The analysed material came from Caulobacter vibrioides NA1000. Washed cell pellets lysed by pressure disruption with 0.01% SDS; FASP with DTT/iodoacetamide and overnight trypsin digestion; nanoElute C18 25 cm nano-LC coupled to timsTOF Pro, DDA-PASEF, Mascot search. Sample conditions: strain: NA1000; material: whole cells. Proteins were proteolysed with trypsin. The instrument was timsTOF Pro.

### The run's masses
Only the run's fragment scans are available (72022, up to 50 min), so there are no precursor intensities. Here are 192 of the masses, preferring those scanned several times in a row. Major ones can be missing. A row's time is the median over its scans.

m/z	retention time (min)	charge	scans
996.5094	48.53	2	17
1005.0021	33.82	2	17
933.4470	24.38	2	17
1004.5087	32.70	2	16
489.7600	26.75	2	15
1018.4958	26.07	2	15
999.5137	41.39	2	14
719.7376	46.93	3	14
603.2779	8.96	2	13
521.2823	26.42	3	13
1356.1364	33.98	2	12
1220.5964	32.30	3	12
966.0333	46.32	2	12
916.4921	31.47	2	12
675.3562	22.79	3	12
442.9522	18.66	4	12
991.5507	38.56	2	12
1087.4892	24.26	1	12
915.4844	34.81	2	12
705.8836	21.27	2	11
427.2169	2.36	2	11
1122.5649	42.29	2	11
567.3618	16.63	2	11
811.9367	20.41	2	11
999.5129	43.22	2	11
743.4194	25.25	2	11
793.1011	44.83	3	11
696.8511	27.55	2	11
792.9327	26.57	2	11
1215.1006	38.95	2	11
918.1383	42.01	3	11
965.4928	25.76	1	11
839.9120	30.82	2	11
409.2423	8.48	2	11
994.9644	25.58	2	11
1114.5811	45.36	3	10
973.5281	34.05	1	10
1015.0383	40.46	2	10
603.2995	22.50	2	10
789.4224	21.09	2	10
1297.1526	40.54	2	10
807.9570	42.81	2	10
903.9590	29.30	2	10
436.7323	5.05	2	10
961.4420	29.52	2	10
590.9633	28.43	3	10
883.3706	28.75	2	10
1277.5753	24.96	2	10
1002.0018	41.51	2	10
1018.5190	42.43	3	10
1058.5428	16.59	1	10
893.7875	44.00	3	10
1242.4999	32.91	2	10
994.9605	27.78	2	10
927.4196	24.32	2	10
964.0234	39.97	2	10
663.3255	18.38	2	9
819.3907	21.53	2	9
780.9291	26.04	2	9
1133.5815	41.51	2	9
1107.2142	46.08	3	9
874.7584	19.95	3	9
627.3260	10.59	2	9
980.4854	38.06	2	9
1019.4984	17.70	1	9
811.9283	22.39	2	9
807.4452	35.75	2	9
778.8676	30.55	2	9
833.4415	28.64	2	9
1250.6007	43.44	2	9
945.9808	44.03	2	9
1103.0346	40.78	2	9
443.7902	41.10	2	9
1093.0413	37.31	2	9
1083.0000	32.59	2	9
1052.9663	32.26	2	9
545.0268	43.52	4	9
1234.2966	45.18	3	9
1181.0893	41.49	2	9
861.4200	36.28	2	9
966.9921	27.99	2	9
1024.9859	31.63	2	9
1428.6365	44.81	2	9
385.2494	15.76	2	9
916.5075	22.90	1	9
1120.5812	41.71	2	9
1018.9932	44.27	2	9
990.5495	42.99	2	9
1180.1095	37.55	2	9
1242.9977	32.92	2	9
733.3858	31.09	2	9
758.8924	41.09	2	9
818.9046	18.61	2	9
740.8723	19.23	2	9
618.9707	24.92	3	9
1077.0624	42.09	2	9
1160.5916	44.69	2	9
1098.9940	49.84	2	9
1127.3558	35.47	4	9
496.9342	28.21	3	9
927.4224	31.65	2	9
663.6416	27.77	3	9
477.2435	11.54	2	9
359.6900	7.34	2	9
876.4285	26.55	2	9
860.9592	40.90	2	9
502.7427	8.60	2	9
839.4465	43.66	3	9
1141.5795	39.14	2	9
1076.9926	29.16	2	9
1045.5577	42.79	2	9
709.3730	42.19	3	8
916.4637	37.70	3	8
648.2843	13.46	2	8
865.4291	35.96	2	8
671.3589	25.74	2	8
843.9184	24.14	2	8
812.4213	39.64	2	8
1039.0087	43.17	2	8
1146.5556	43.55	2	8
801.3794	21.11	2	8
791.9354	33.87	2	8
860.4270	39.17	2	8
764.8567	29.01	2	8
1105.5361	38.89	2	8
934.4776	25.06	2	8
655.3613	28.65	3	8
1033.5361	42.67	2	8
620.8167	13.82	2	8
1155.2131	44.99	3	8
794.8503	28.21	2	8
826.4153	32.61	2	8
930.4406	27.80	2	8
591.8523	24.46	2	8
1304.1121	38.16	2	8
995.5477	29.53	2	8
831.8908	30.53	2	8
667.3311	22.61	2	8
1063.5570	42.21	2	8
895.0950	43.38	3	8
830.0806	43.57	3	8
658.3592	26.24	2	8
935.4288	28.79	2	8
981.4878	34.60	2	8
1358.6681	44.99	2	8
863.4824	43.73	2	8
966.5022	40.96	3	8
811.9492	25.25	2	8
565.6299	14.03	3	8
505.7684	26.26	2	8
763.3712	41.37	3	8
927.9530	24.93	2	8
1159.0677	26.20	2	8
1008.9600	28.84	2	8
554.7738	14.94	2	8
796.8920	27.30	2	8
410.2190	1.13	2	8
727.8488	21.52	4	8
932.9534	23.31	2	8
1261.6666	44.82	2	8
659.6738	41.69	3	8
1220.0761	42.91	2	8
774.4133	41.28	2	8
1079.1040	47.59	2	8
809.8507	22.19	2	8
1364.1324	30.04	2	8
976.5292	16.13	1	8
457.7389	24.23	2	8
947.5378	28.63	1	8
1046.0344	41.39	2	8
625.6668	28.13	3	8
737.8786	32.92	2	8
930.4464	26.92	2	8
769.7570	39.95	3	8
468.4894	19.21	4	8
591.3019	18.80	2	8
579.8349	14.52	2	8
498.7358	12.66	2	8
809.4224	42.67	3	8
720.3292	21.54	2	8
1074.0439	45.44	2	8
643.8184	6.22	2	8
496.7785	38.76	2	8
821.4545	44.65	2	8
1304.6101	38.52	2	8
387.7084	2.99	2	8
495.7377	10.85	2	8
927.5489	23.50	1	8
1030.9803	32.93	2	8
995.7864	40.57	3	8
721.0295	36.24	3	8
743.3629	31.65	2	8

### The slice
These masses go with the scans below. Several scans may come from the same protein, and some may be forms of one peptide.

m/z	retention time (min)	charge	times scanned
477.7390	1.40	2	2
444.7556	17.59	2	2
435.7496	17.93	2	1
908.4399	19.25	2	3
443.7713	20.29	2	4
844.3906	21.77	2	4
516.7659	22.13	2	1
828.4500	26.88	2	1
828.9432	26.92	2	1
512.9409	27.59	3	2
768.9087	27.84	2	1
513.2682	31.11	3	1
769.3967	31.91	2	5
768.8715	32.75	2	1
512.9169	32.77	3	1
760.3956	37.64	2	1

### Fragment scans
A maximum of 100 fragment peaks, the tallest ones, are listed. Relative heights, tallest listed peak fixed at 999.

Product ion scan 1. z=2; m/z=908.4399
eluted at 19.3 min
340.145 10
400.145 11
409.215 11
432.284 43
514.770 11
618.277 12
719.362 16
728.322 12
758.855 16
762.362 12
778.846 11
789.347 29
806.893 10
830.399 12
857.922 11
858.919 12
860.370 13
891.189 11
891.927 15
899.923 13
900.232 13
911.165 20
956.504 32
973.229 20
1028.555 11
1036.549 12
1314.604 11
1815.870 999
Proposed sequence: KASSAGDGDAPSPNEATLK [probable]
From: TIGR02594 family protein (CCNA_03348, A0A0H3CBC8)
Annotated peaks: y4 = 432.28, y9 = 956.50, y13 = 1314.60, b9 = 789.35, b10 = 860.37, b16²⁺ = 728.32, b17²⁺ = 778.85, precursor-NH3²⁺ = 899.92, precursor = 1815.87

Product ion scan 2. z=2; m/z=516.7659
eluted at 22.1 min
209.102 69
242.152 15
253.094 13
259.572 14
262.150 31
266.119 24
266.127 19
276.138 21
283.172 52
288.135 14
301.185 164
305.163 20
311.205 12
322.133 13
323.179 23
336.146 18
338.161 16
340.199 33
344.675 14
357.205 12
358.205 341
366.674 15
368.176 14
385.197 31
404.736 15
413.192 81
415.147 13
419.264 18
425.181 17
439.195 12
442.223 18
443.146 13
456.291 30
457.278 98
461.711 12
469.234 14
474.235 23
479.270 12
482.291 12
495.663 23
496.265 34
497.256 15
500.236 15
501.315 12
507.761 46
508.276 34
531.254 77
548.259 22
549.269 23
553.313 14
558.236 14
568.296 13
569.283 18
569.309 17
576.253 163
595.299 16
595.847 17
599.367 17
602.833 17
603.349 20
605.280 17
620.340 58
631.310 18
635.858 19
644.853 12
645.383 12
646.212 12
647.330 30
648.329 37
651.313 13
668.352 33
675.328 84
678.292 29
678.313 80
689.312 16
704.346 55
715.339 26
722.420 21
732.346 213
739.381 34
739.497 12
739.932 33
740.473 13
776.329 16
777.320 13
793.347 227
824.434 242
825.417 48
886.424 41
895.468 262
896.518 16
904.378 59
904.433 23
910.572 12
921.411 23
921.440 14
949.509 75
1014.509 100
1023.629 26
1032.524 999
Proposed sequence: HAGFYVGPGK [secure]
From: TIGR02594 family protein (CCNA_03348, A0A0H3CBC8)
Annotated peaks: y3 = 301.19, y4 = 358.21, y5 = 457.28, y6 = 620.34, y8 = 824.43, y9 = 895.47, b2 = 209.10, b3 = 266.13, b4 = 413.19, b5 = 576.25, b6 = 675.33, b6²⁺ = 338.16, b7 = 732.35, b7²⁺ = 366.67, b9 = 886.42, y4-H2O = 340.20, b5-H2O = 558.24, a4 = 385.20, a5 = 548.26, a6 = 647.33, a7 = 704.35, precursor-H2O²⁺ = 507.76, precursor = 1032.52, internal AGFY = 439.20
Likely co-fragmented peptide: AAVTVRPLATAHPSR (3+, m/z 516.30): b3 = 242.15, y2 = 262.15, y4 = 496.27, y6 = 668.35, y7 = 739.38

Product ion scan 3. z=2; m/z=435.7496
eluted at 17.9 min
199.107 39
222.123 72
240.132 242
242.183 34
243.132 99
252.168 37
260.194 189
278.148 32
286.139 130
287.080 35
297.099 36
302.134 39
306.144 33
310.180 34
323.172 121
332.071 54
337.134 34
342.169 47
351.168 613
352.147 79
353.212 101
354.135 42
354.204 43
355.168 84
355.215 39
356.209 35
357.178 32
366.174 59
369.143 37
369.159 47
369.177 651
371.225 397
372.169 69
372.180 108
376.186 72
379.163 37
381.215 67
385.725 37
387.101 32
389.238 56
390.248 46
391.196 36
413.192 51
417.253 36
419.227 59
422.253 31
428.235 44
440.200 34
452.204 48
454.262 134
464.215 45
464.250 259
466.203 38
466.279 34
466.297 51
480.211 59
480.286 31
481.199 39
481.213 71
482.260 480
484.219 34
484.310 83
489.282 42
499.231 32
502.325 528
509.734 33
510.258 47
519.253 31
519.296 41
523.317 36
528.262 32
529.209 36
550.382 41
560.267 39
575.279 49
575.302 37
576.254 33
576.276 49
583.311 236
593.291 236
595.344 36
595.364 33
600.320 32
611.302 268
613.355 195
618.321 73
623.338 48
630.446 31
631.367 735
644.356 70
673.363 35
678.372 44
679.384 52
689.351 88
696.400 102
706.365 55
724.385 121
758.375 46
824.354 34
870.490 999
Proposed sequence: [Glu->pyro-Glu]-EKELELK [favoured]
From: TIGR02594 family protein (CCNA_03348, A0A0H3CBC8), if the peptide is right
Annotated peaks: y2 = 260.19, y3 = 389.24, y4 = 502.33, y5 = 631.37, b2 = 240.13, b3 = 369.18, b4 = 482.26, b5 = 611.30, b6 = 724.39, y3-H2O = 371.23, y4-H2O = 484.31, y5-H2O = 613.36, b2-H2O = 222.12, b3-H2O = 351.17, b3-NH3 = 352.15, b4-H2O = 464.25, b5-H2O = 593.29, b6-H2O = 706.37, a4 = 454.26, a5 = 583.31, precursor = 870.49, internal EL = 243.13

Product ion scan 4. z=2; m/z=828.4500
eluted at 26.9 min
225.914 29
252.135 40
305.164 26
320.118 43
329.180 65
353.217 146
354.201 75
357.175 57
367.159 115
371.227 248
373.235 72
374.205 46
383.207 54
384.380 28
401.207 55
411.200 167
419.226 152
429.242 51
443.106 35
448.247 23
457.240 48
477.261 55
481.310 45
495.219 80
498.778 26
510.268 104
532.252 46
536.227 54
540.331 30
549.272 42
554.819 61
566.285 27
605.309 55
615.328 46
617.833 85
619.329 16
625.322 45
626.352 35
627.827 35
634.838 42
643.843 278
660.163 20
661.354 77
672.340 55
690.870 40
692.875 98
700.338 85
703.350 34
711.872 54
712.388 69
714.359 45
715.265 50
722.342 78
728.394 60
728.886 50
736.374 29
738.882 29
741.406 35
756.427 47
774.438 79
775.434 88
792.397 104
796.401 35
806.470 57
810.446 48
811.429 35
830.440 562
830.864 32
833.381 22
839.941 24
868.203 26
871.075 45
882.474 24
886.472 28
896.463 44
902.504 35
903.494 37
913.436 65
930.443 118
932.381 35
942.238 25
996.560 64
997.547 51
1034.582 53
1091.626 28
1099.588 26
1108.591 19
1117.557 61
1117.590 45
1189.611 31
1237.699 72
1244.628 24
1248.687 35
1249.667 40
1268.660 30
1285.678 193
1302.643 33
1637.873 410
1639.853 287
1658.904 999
Proposed sequence: KLEPASQQILENASK [secure]
From: TIGR02594 family protein (CCNA_03348, A0A0H3CBC8)
Annotated peaks: y4 = 419.23, y6 = 661.35, y7 = 774.44, y8 = 902.50, y10 = 1117.59, y12 = 1285.68, b3 = 371.23, b6 = 626.35, b8 = 882.47, b10²⁺ = 554.82, b11 = 1237.70, b13²⁺ = 711.87, y7-H2O = 756.43, y10-H2O = 1099.59, y12-NH3 = 1268.66, y12-NH3²⁺ = 634.84, b3-H2O = 353.22, b3-NH3 = 354.20, b10-NH3 = 1091.63

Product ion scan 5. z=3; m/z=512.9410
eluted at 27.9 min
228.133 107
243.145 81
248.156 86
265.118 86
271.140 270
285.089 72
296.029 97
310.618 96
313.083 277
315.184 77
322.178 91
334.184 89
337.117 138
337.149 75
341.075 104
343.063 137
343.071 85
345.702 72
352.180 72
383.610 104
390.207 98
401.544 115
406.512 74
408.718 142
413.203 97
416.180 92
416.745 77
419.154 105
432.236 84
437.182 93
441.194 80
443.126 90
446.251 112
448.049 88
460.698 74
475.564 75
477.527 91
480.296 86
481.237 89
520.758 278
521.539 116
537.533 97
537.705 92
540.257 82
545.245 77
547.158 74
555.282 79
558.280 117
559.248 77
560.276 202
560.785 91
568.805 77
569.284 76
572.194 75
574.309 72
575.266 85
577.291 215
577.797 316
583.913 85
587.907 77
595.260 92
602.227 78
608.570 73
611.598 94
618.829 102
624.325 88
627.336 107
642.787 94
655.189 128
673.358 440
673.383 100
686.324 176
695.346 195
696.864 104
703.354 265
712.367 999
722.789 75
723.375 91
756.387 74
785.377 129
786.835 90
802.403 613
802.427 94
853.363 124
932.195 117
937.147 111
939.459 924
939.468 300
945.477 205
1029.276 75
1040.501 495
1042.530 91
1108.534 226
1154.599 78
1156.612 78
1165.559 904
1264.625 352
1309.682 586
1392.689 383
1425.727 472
Proposed sequence: INGVLTHELEQQR [secure]
From: TIGR02594 family protein (CCNA_03348, A0A0H3CBC8)
Annotated peaks: y4 = 560.28, y5 = 673.36, y6 = 802.40, y7 = 939.47, y8 = 1040.50, y8²⁺ = 520.76, y9²⁺ = 577.29, y11 = 1309.68, y12²⁺ = 712.37, b2 = 228.13, y6-NH3 = 785.38, y12-H2O²⁺ = 703.35, internal NGV = 271.14, internal LTHE = 481.24

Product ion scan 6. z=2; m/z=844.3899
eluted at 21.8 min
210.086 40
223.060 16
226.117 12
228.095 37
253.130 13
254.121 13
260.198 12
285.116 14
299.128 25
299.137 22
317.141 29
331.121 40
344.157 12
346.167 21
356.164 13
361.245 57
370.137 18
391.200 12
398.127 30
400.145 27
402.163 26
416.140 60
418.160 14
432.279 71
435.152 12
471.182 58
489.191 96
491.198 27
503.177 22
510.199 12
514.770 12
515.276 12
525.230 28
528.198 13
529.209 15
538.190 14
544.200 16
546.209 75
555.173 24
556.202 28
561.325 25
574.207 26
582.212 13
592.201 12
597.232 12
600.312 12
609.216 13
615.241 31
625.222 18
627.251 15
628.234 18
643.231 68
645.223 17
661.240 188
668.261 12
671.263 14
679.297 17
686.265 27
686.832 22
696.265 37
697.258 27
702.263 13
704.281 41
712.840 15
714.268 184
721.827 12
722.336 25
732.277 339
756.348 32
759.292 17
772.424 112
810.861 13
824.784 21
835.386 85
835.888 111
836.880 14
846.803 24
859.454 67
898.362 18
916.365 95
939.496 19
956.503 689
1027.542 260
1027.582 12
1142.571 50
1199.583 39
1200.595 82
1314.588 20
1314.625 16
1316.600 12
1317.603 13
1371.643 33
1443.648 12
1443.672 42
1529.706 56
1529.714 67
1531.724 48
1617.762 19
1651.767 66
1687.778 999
Compared with scan 1, the neutral mass is about 128.10 Da lighter. Recurring here: scan 1's y4, y9 and y13. Moved by the same mass: that scan's b9 to 661.24 (b8 here), b10 to 732.28 (b9 here).
Proposed sequence: ASSAGDGDAPSPNEATLK [secure]
From: TIGR02594 family protein (CCNA_03348, A0A0H3CBC8)
Annotated peaks: y2 = 260.20, y3 = 361.25, y4 = 432.28, y5 = 561.33, y7 = 772.42, y8 = 859.45, y9 = 956.50, y10 = 1027.54, y11 = 1142.57, y12 = 1199.58, y13 = 1314.63, y14 = 1371.64, y15²⁺ = 721.83, y16 = 1529.71, b4 = 317.14, b6 = 489.19, b7 = 546.21, b8 = 661.24, b9 = 732.28, b11 = 916.37, y9-NH3 = 939.50, y15-H2O²⁺ = 712.84, y16-H2O²⁺ = 756.35, b3-H2O = 228.10, b4-H2O = 299.14, b6-H2O = 471.18, b7-H2O = 528.20, b8-H2O = 643.23, b9-H2O = 714.27, b11-H2O = 898.36, a9 = 704.28, precursor-H2O²⁺ = 835.39, precursor-NH3²⁺ = 835.89, precursor = 1687.78, internal PSPNE = 525.23

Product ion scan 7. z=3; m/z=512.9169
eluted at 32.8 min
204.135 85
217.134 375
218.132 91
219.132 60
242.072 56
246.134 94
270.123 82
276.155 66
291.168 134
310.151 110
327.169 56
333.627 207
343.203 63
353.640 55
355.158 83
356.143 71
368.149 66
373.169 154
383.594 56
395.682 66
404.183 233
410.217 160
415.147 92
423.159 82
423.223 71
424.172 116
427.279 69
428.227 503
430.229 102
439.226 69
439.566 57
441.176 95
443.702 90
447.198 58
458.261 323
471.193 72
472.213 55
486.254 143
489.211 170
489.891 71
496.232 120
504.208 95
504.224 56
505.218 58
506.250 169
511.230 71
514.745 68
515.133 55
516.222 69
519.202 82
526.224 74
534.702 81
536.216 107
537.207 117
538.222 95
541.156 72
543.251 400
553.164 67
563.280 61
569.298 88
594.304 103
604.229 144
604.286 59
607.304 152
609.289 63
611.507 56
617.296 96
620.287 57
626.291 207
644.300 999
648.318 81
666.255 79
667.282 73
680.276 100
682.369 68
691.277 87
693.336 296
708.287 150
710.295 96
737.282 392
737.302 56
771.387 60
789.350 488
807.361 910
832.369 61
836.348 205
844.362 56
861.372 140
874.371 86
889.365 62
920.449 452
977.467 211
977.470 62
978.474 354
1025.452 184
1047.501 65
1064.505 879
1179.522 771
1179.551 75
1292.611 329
Proposed sequence: MLLDSGLYTDHSGK [secure]
From: TIGR02594 family protein (CCNA_03348, A0A0H3CBC8)
Annotated peaks: y2 = 204.14, y3 = 291.17, y4 = 428.23, y5 = 543.25, y6 = 644.30, y7 = 807.36, y7²⁺ = 404.18, y8 = 920.45, y9 = 977.47, y10 = 1064.51, y11 = 1179.52, y12 = 1292.61, b6 = 617.30, y4-H2O = 410.22, y5-NH3 = 526.22, y6-H2O = 626.29, y7-H2O = 789.35, a2 = 217.13, internal LDSG = 373.17, internal TDHS = 441.18

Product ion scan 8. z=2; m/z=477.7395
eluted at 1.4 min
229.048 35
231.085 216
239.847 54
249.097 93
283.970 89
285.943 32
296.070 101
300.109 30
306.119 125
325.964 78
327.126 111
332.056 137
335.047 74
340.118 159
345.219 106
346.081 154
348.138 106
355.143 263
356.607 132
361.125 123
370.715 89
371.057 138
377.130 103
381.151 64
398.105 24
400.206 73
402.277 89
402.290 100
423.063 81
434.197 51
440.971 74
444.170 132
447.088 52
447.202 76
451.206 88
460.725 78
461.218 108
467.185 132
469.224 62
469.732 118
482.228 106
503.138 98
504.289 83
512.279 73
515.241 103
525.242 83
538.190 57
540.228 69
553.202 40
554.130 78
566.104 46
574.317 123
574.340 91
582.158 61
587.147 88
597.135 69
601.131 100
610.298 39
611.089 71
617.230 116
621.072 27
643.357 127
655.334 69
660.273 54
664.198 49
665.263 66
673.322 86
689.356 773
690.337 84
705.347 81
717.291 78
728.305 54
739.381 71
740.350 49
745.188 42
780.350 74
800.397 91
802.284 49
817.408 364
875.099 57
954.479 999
Proposed sequence: not identified

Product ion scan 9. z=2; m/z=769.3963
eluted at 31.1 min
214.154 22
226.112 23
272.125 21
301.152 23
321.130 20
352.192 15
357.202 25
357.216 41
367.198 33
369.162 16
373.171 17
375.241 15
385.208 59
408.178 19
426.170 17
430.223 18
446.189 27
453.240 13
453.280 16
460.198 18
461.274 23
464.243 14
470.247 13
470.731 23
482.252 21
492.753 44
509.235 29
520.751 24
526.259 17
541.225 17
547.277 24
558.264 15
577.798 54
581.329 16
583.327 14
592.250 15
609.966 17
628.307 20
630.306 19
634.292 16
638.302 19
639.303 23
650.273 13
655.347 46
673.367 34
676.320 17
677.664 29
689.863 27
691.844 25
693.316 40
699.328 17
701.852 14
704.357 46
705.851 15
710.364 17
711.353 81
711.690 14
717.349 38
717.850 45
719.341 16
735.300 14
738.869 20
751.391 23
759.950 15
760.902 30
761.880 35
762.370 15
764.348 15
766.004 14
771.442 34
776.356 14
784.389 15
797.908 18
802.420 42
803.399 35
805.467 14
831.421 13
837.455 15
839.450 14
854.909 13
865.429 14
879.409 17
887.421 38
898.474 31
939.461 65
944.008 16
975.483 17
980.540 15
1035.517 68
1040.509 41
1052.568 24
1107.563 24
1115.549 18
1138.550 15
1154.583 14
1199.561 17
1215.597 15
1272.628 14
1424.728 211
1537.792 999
Against scan 5, this peptide measures about 0.98 Da heavier. The peaks in common include that scan's y5, y6, y7, y8 and y8²⁺.
Proposed sequence: IN[Deamidated]GVLTHELEQQR [probable]
From: TIGR02594 family protein (CCNA_03348, A0A0H3CBC8)
Annotated peaks: y5 = 673.37, y6 = 802.42, y7 = 939.46, y8 = 1040.51, y8²⁺ = 520.75, y11²⁺ = 655.35, y12 = 1424.73, b4 = 385.21, b8 = 865.43, b10 = 1107.56, y6-H2O = 784.39, y12-NH3²⁺ = 704.36, b4-H2O = 367.20, b6-H2O = 581.33, precursor-NH3²⁺ = 760.90, precursor = 1537.79

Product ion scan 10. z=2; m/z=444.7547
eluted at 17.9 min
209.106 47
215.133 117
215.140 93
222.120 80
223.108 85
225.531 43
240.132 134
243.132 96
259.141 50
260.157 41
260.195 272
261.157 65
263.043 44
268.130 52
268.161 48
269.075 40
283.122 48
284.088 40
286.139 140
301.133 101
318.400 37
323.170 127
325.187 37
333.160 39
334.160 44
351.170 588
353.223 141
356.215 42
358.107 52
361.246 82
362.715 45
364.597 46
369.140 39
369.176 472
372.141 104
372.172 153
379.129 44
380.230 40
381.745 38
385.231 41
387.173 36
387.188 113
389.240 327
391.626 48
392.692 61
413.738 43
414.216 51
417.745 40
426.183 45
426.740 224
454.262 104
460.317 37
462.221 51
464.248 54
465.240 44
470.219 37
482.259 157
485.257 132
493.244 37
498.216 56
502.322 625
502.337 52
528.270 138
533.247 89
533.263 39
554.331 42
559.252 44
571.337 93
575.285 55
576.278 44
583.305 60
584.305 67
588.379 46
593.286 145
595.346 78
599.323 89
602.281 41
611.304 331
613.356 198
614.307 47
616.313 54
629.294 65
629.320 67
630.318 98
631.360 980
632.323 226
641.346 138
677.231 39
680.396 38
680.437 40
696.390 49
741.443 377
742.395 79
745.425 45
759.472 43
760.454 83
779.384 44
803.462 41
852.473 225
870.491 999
Proposed sequence: EKELELK [secure]
From: TIGR02594 family protein (CCNA_03348, A0A0H3CBC8)
Annotated peaks: y2 = 260.20, y3 = 389.24, y4 = 502.32, y5 = 631.36, y6 = 759.47, y6²⁺ = 380.23, b3 = 387.19, b5 = 629.32, b6 = 742.40, y5-H2O = 613.36, y6-H2O = 741.44, b2-H2O = 240.13, b3-H2O = 369.18, b4-H2O = 482.26, b5-H2O = 611.30, internal LEL = 356.22, internal ELE = 372.17, internal ELEL = 485.26

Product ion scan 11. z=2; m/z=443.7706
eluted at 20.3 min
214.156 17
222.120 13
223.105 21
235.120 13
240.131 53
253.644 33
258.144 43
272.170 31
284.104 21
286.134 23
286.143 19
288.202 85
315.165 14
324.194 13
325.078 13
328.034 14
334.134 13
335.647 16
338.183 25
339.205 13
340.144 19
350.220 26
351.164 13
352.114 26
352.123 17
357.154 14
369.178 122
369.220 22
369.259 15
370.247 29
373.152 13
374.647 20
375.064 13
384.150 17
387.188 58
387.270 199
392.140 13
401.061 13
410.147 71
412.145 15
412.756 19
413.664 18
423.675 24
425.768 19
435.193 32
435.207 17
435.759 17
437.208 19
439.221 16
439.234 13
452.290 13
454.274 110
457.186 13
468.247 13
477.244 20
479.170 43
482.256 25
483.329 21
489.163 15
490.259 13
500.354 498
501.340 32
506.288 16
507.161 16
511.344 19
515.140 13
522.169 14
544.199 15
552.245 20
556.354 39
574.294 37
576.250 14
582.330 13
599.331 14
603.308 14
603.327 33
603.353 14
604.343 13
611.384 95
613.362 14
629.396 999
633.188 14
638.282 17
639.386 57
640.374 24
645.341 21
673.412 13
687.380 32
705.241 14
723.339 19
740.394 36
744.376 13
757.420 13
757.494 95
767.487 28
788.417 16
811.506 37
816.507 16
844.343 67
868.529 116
Proposed sequence: EKELVLR [secure]
From: TIGR02594 family protein (CCNA_03348, A0A0H3CBC8)
Annotated peaks: y2 = 288.20, y3 = 387.27, y4 = 500.35, y5 = 629.40, y6 = 757.49, b2 = 258.14, b3 = 387.19, b5 = 599.33, y3-H2O = 369.26, y3-NH3 = 370.25, y4-NH3 = 483.33, y5-H2O = 611.38, b2-H2O = 240.13, b3-H2O = 369.18, b4-H2O = 482.26

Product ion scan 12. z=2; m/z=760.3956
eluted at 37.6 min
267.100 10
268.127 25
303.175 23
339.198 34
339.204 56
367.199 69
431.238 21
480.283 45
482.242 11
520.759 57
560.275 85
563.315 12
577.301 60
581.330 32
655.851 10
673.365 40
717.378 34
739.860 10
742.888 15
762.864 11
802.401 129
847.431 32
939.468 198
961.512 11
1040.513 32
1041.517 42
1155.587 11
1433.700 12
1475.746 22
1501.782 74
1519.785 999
Relative to scan 5, the neutral mass is about 17.02 Da lighter. The peaks in common include scan 5's y4, y5, y6, y7, y8, y8²⁺ and y9²⁺.
Proposed sequence: IN[Ammonia-loss]GVLTHELEQQR [favoured]
From: TIGR02594 family protein (CCNA_03348, A0A0H3CBC8), if the peptide is right
Annotated peaks: y2 = 303.18, y3 = 431.24, y4 = 560.28, y5 = 673.37, y6 = 802.40, y7 = 939.47, y8 = 1040.51, y8²⁺ = 520.76, y9²⁺ = 577.30, b3 = 268.13, b4 = 367.20, b5 = 480.28, b6 = 581.33, b8 = 847.43, b6-H2O = 563.32, a4 = 339.20, precursor = 1519.79, y8 isotope = 1041.52

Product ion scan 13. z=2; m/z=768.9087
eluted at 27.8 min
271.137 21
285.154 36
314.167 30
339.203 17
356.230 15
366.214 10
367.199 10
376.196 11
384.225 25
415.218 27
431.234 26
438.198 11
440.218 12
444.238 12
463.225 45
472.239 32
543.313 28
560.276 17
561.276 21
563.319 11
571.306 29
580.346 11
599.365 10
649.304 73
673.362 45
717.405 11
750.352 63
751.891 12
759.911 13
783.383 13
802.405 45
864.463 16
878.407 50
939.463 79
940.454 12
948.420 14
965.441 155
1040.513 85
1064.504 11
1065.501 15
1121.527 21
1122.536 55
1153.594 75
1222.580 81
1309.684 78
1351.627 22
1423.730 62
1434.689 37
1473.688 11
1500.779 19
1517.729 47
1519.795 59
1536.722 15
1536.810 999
Same neutral mass as scan 5, in a different charge state and at about the same time. Recurring here: scan 5's y4, y5, y6, y7, y8 and y11.
Proposed sequence: INGVLTHELEQQR [secure]
From: TIGR02594 family protein (CCNA_03348, A0A0H3CBC8)
Annotated peaks: y3 = 431.23, y4 = 560.28, y5 = 673.36, y6 = 802.41, y7 = 939.46, y8 = 1040.51, y9 = 1153.59, y11 = 1309.68, y12 = 1423.73, b3 = 285.15, b4 = 384.23, b8 = 864.46, b4-H2O = 366.21, b4-NH3 = 367.20, b6-H2O = 580.35, b7-H2O = 717.41, a4 = 356.23, precursor-H2O²⁺ = 759.91, precursor = 1536.81, internal NGV = 271.14
Likely co-fragmented peptide: ALETGVSQTWSNSR (2+, m/z 768.38): y3 = 376.20, b4 = 415.22, y4 = 463.23, b5 = 472.24, b6 = 571.31, y5 = 649.30, y6 = 750.35, y7 = 878.41, y8 = 965.44, y9 = 1064.50, y10 = 1121.53, y11 = 1222.58, y12 = 1351.63

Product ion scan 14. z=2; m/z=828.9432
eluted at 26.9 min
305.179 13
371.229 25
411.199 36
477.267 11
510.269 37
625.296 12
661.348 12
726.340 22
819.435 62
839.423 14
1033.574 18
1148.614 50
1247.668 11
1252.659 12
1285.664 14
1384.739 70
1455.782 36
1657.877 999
Proposed sequence: KLEPASQ[Deamidated]QILENASK [outside chance] or KLEPASQQ[Deamidated]ILENASK [outside chance] or KLEPASQQILENASK at M+1 [outside chance]
From: TIGR02594 family protein (CCNA_03348, A0A0H3CBC8), if the peptide is right
Annotated peaks (first sequence): y3 = 305.18, y6 = 661.35, b3 = 371.23

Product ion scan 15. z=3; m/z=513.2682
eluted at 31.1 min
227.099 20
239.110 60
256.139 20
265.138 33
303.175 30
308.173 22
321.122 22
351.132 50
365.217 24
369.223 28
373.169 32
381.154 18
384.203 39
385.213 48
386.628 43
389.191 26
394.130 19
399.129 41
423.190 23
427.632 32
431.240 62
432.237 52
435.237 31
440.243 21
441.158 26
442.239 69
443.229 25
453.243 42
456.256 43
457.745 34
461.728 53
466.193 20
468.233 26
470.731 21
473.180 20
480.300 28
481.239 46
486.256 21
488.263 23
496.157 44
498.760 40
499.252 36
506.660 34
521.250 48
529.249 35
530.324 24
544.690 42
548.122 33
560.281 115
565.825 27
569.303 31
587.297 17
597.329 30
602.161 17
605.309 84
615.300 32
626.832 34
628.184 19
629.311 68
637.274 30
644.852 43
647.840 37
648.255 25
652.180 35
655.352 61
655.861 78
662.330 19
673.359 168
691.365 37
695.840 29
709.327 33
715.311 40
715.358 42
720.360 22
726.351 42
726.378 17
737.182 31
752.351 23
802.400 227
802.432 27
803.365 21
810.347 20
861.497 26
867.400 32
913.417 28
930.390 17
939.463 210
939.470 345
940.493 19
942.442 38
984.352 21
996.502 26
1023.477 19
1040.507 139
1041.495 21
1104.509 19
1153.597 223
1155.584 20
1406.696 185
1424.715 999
The same neutral mass as scan 9, in a different charge state and at about the same time. The peaks in common include scan 9's b4, y5, y7, y8, y11²⁺ and y12.
Proposed sequence: IN[Deamidated]GVLTHELEQQR [secure]
From: TIGR02594 family protein (CCNA_03348, A0A0H3CBC8)
Annotated peaks: y2 = 303.18, y3 = 431.24, y4 = 560.28, y5 = 673.36, y6 = 802.40, y7 = 939.46, y8 = 1040.51, y9 = 1153.60, y10²⁺ = 626.83, y11²⁺ = 655.35, y12 = 1424.72, b4 = 385.21, y7-NH3²⁺ = 461.73, y8-NH3 = 1023.48, y12-H2O = 1406.70, internal LTHE = 481.24, internal LEQQ = 499.25

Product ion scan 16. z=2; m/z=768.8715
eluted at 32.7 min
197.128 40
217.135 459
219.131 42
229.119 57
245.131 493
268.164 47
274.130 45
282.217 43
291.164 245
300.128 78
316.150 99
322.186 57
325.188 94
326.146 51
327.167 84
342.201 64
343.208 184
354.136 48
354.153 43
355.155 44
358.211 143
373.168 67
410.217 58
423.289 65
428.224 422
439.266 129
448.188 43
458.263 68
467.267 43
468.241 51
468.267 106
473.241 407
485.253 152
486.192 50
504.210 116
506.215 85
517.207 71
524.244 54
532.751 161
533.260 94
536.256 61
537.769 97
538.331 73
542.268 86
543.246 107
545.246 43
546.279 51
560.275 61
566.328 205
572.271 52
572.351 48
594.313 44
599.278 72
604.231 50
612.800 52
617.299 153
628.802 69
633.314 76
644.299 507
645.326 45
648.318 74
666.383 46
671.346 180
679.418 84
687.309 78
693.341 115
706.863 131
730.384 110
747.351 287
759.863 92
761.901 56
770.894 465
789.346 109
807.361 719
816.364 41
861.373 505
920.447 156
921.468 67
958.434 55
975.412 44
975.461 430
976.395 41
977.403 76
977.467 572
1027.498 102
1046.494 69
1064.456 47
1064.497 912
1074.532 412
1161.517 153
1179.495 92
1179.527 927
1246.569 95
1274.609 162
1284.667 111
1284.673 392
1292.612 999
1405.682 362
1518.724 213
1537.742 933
Same neutral mass as scan 7, at another charge and at about the same time. Shared peaks include scan 7's y5, y6, y7, y8, y9, y10, y11 and y12.
Proposed sequence: MLLDSGLYTDHSGK [secure]
From: TIGR02594 family protein (CCNA_03348, A0A0H3CBC8)
Annotated peaks: y3 = 291.16, y4 = 428.22, y5 = 543.25, y6 = 644.30, y7 = 807.36, y8 = 920.45, y9 = 977.47, y10 = 1064.50, y10²⁺ = 532.75, y11 = 1179.53, y12 = 1292.61, y13 = 1405.68, b2 = 245.13, b3 = 358.21, b4 = 473.24, b5 = 560.28, b6 = 617.30, b7 = 730.38, b11 = 1246.57, y4-H2O = 410.22, y7-H2O = 789.35, y10-H2O = 1046.49, y10-NH3²⁺ = 524.24, y11-H2O = 1161.52, y12-H2O = 1274.61, b5-H2O = 542.27, b6-H2O = 599.28, a2 = 217.14, precursor-H2O²⁺ = 759.86, internal LD = 229.12, internal LDS = 316.15, internal LLD = 342.20, internal LDSG = 373.17

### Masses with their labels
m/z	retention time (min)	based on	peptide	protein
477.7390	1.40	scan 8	unknown	-
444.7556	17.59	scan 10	EKELELK	TIGR02594 family protein (A0A0H3CBC8)
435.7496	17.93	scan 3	[Glu->pyro-Glu]-EKELELK (uncertain)	TIGR02594 family protein (A0A0H3CBC8), if the peptide is right
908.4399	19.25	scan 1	KASSAGDGDAPSPNEATLK	TIGR02594 family protein (A0A0H3CBC8)
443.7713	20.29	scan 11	EKELVLR	TIGR02594 family protein (A0A0H3CBC8)
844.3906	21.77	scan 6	ASSAGDGDAPSPNEATLK	TIGR02594 family protein (A0A0H3CBC8)
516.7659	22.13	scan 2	HAGFYVGPGK	TIGR02594 family protein (A0A0H3CBC8)
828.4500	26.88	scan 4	KLEPASQQILENASK	TIGR02594 family protein (A0A0H3CBC8)
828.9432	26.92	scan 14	KLEPASQ[Deamidated]QILENASK (only a guess)	TIGR02594 family protein (A0A0H3CBC8), if the peptide is right
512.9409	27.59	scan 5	INGVLTHELEQQR	TIGR02594 family protein (A0A0H3CBC8)
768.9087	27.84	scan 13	INGVLTHELEQQR	TIGR02594 family protein (A0A0H3CBC8)
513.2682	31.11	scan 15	IN[Deamidated]GVLTHELEQQR	TIGR02594 family protein (A0A0H3CBC8)
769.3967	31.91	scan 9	IN[Deamidated]GVLTHELEQQR	TIGR02594 family protein (A0A0H3CBC8)
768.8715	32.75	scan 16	MLLDSGLYTDHSGK	TIGR02594 family protein (A0A0H3CBC8)
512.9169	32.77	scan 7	MLLDSGLYTDHSGK	TIGR02594 family protein (A0A0H3CBC8)
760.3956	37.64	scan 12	IN[Ammonia-loss]GVLTHELEQQR (uncertain)	TIGR02594 family protein (A0A0H3CBC8), if the peptide is right

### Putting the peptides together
- Scans 1, 2, 4, 5, 6, 7, 9, 10, 11, 13, 15 and 16: 8 peptides of TIGR02594 family protein (CCNA_03348, A0A0H3CBC8). These scans cover residues 7-25, 33-46, 79-91, 115-128, 159-173 and 273-282 of its 318 residues. Scans 3, 12 and 14 may belong here too.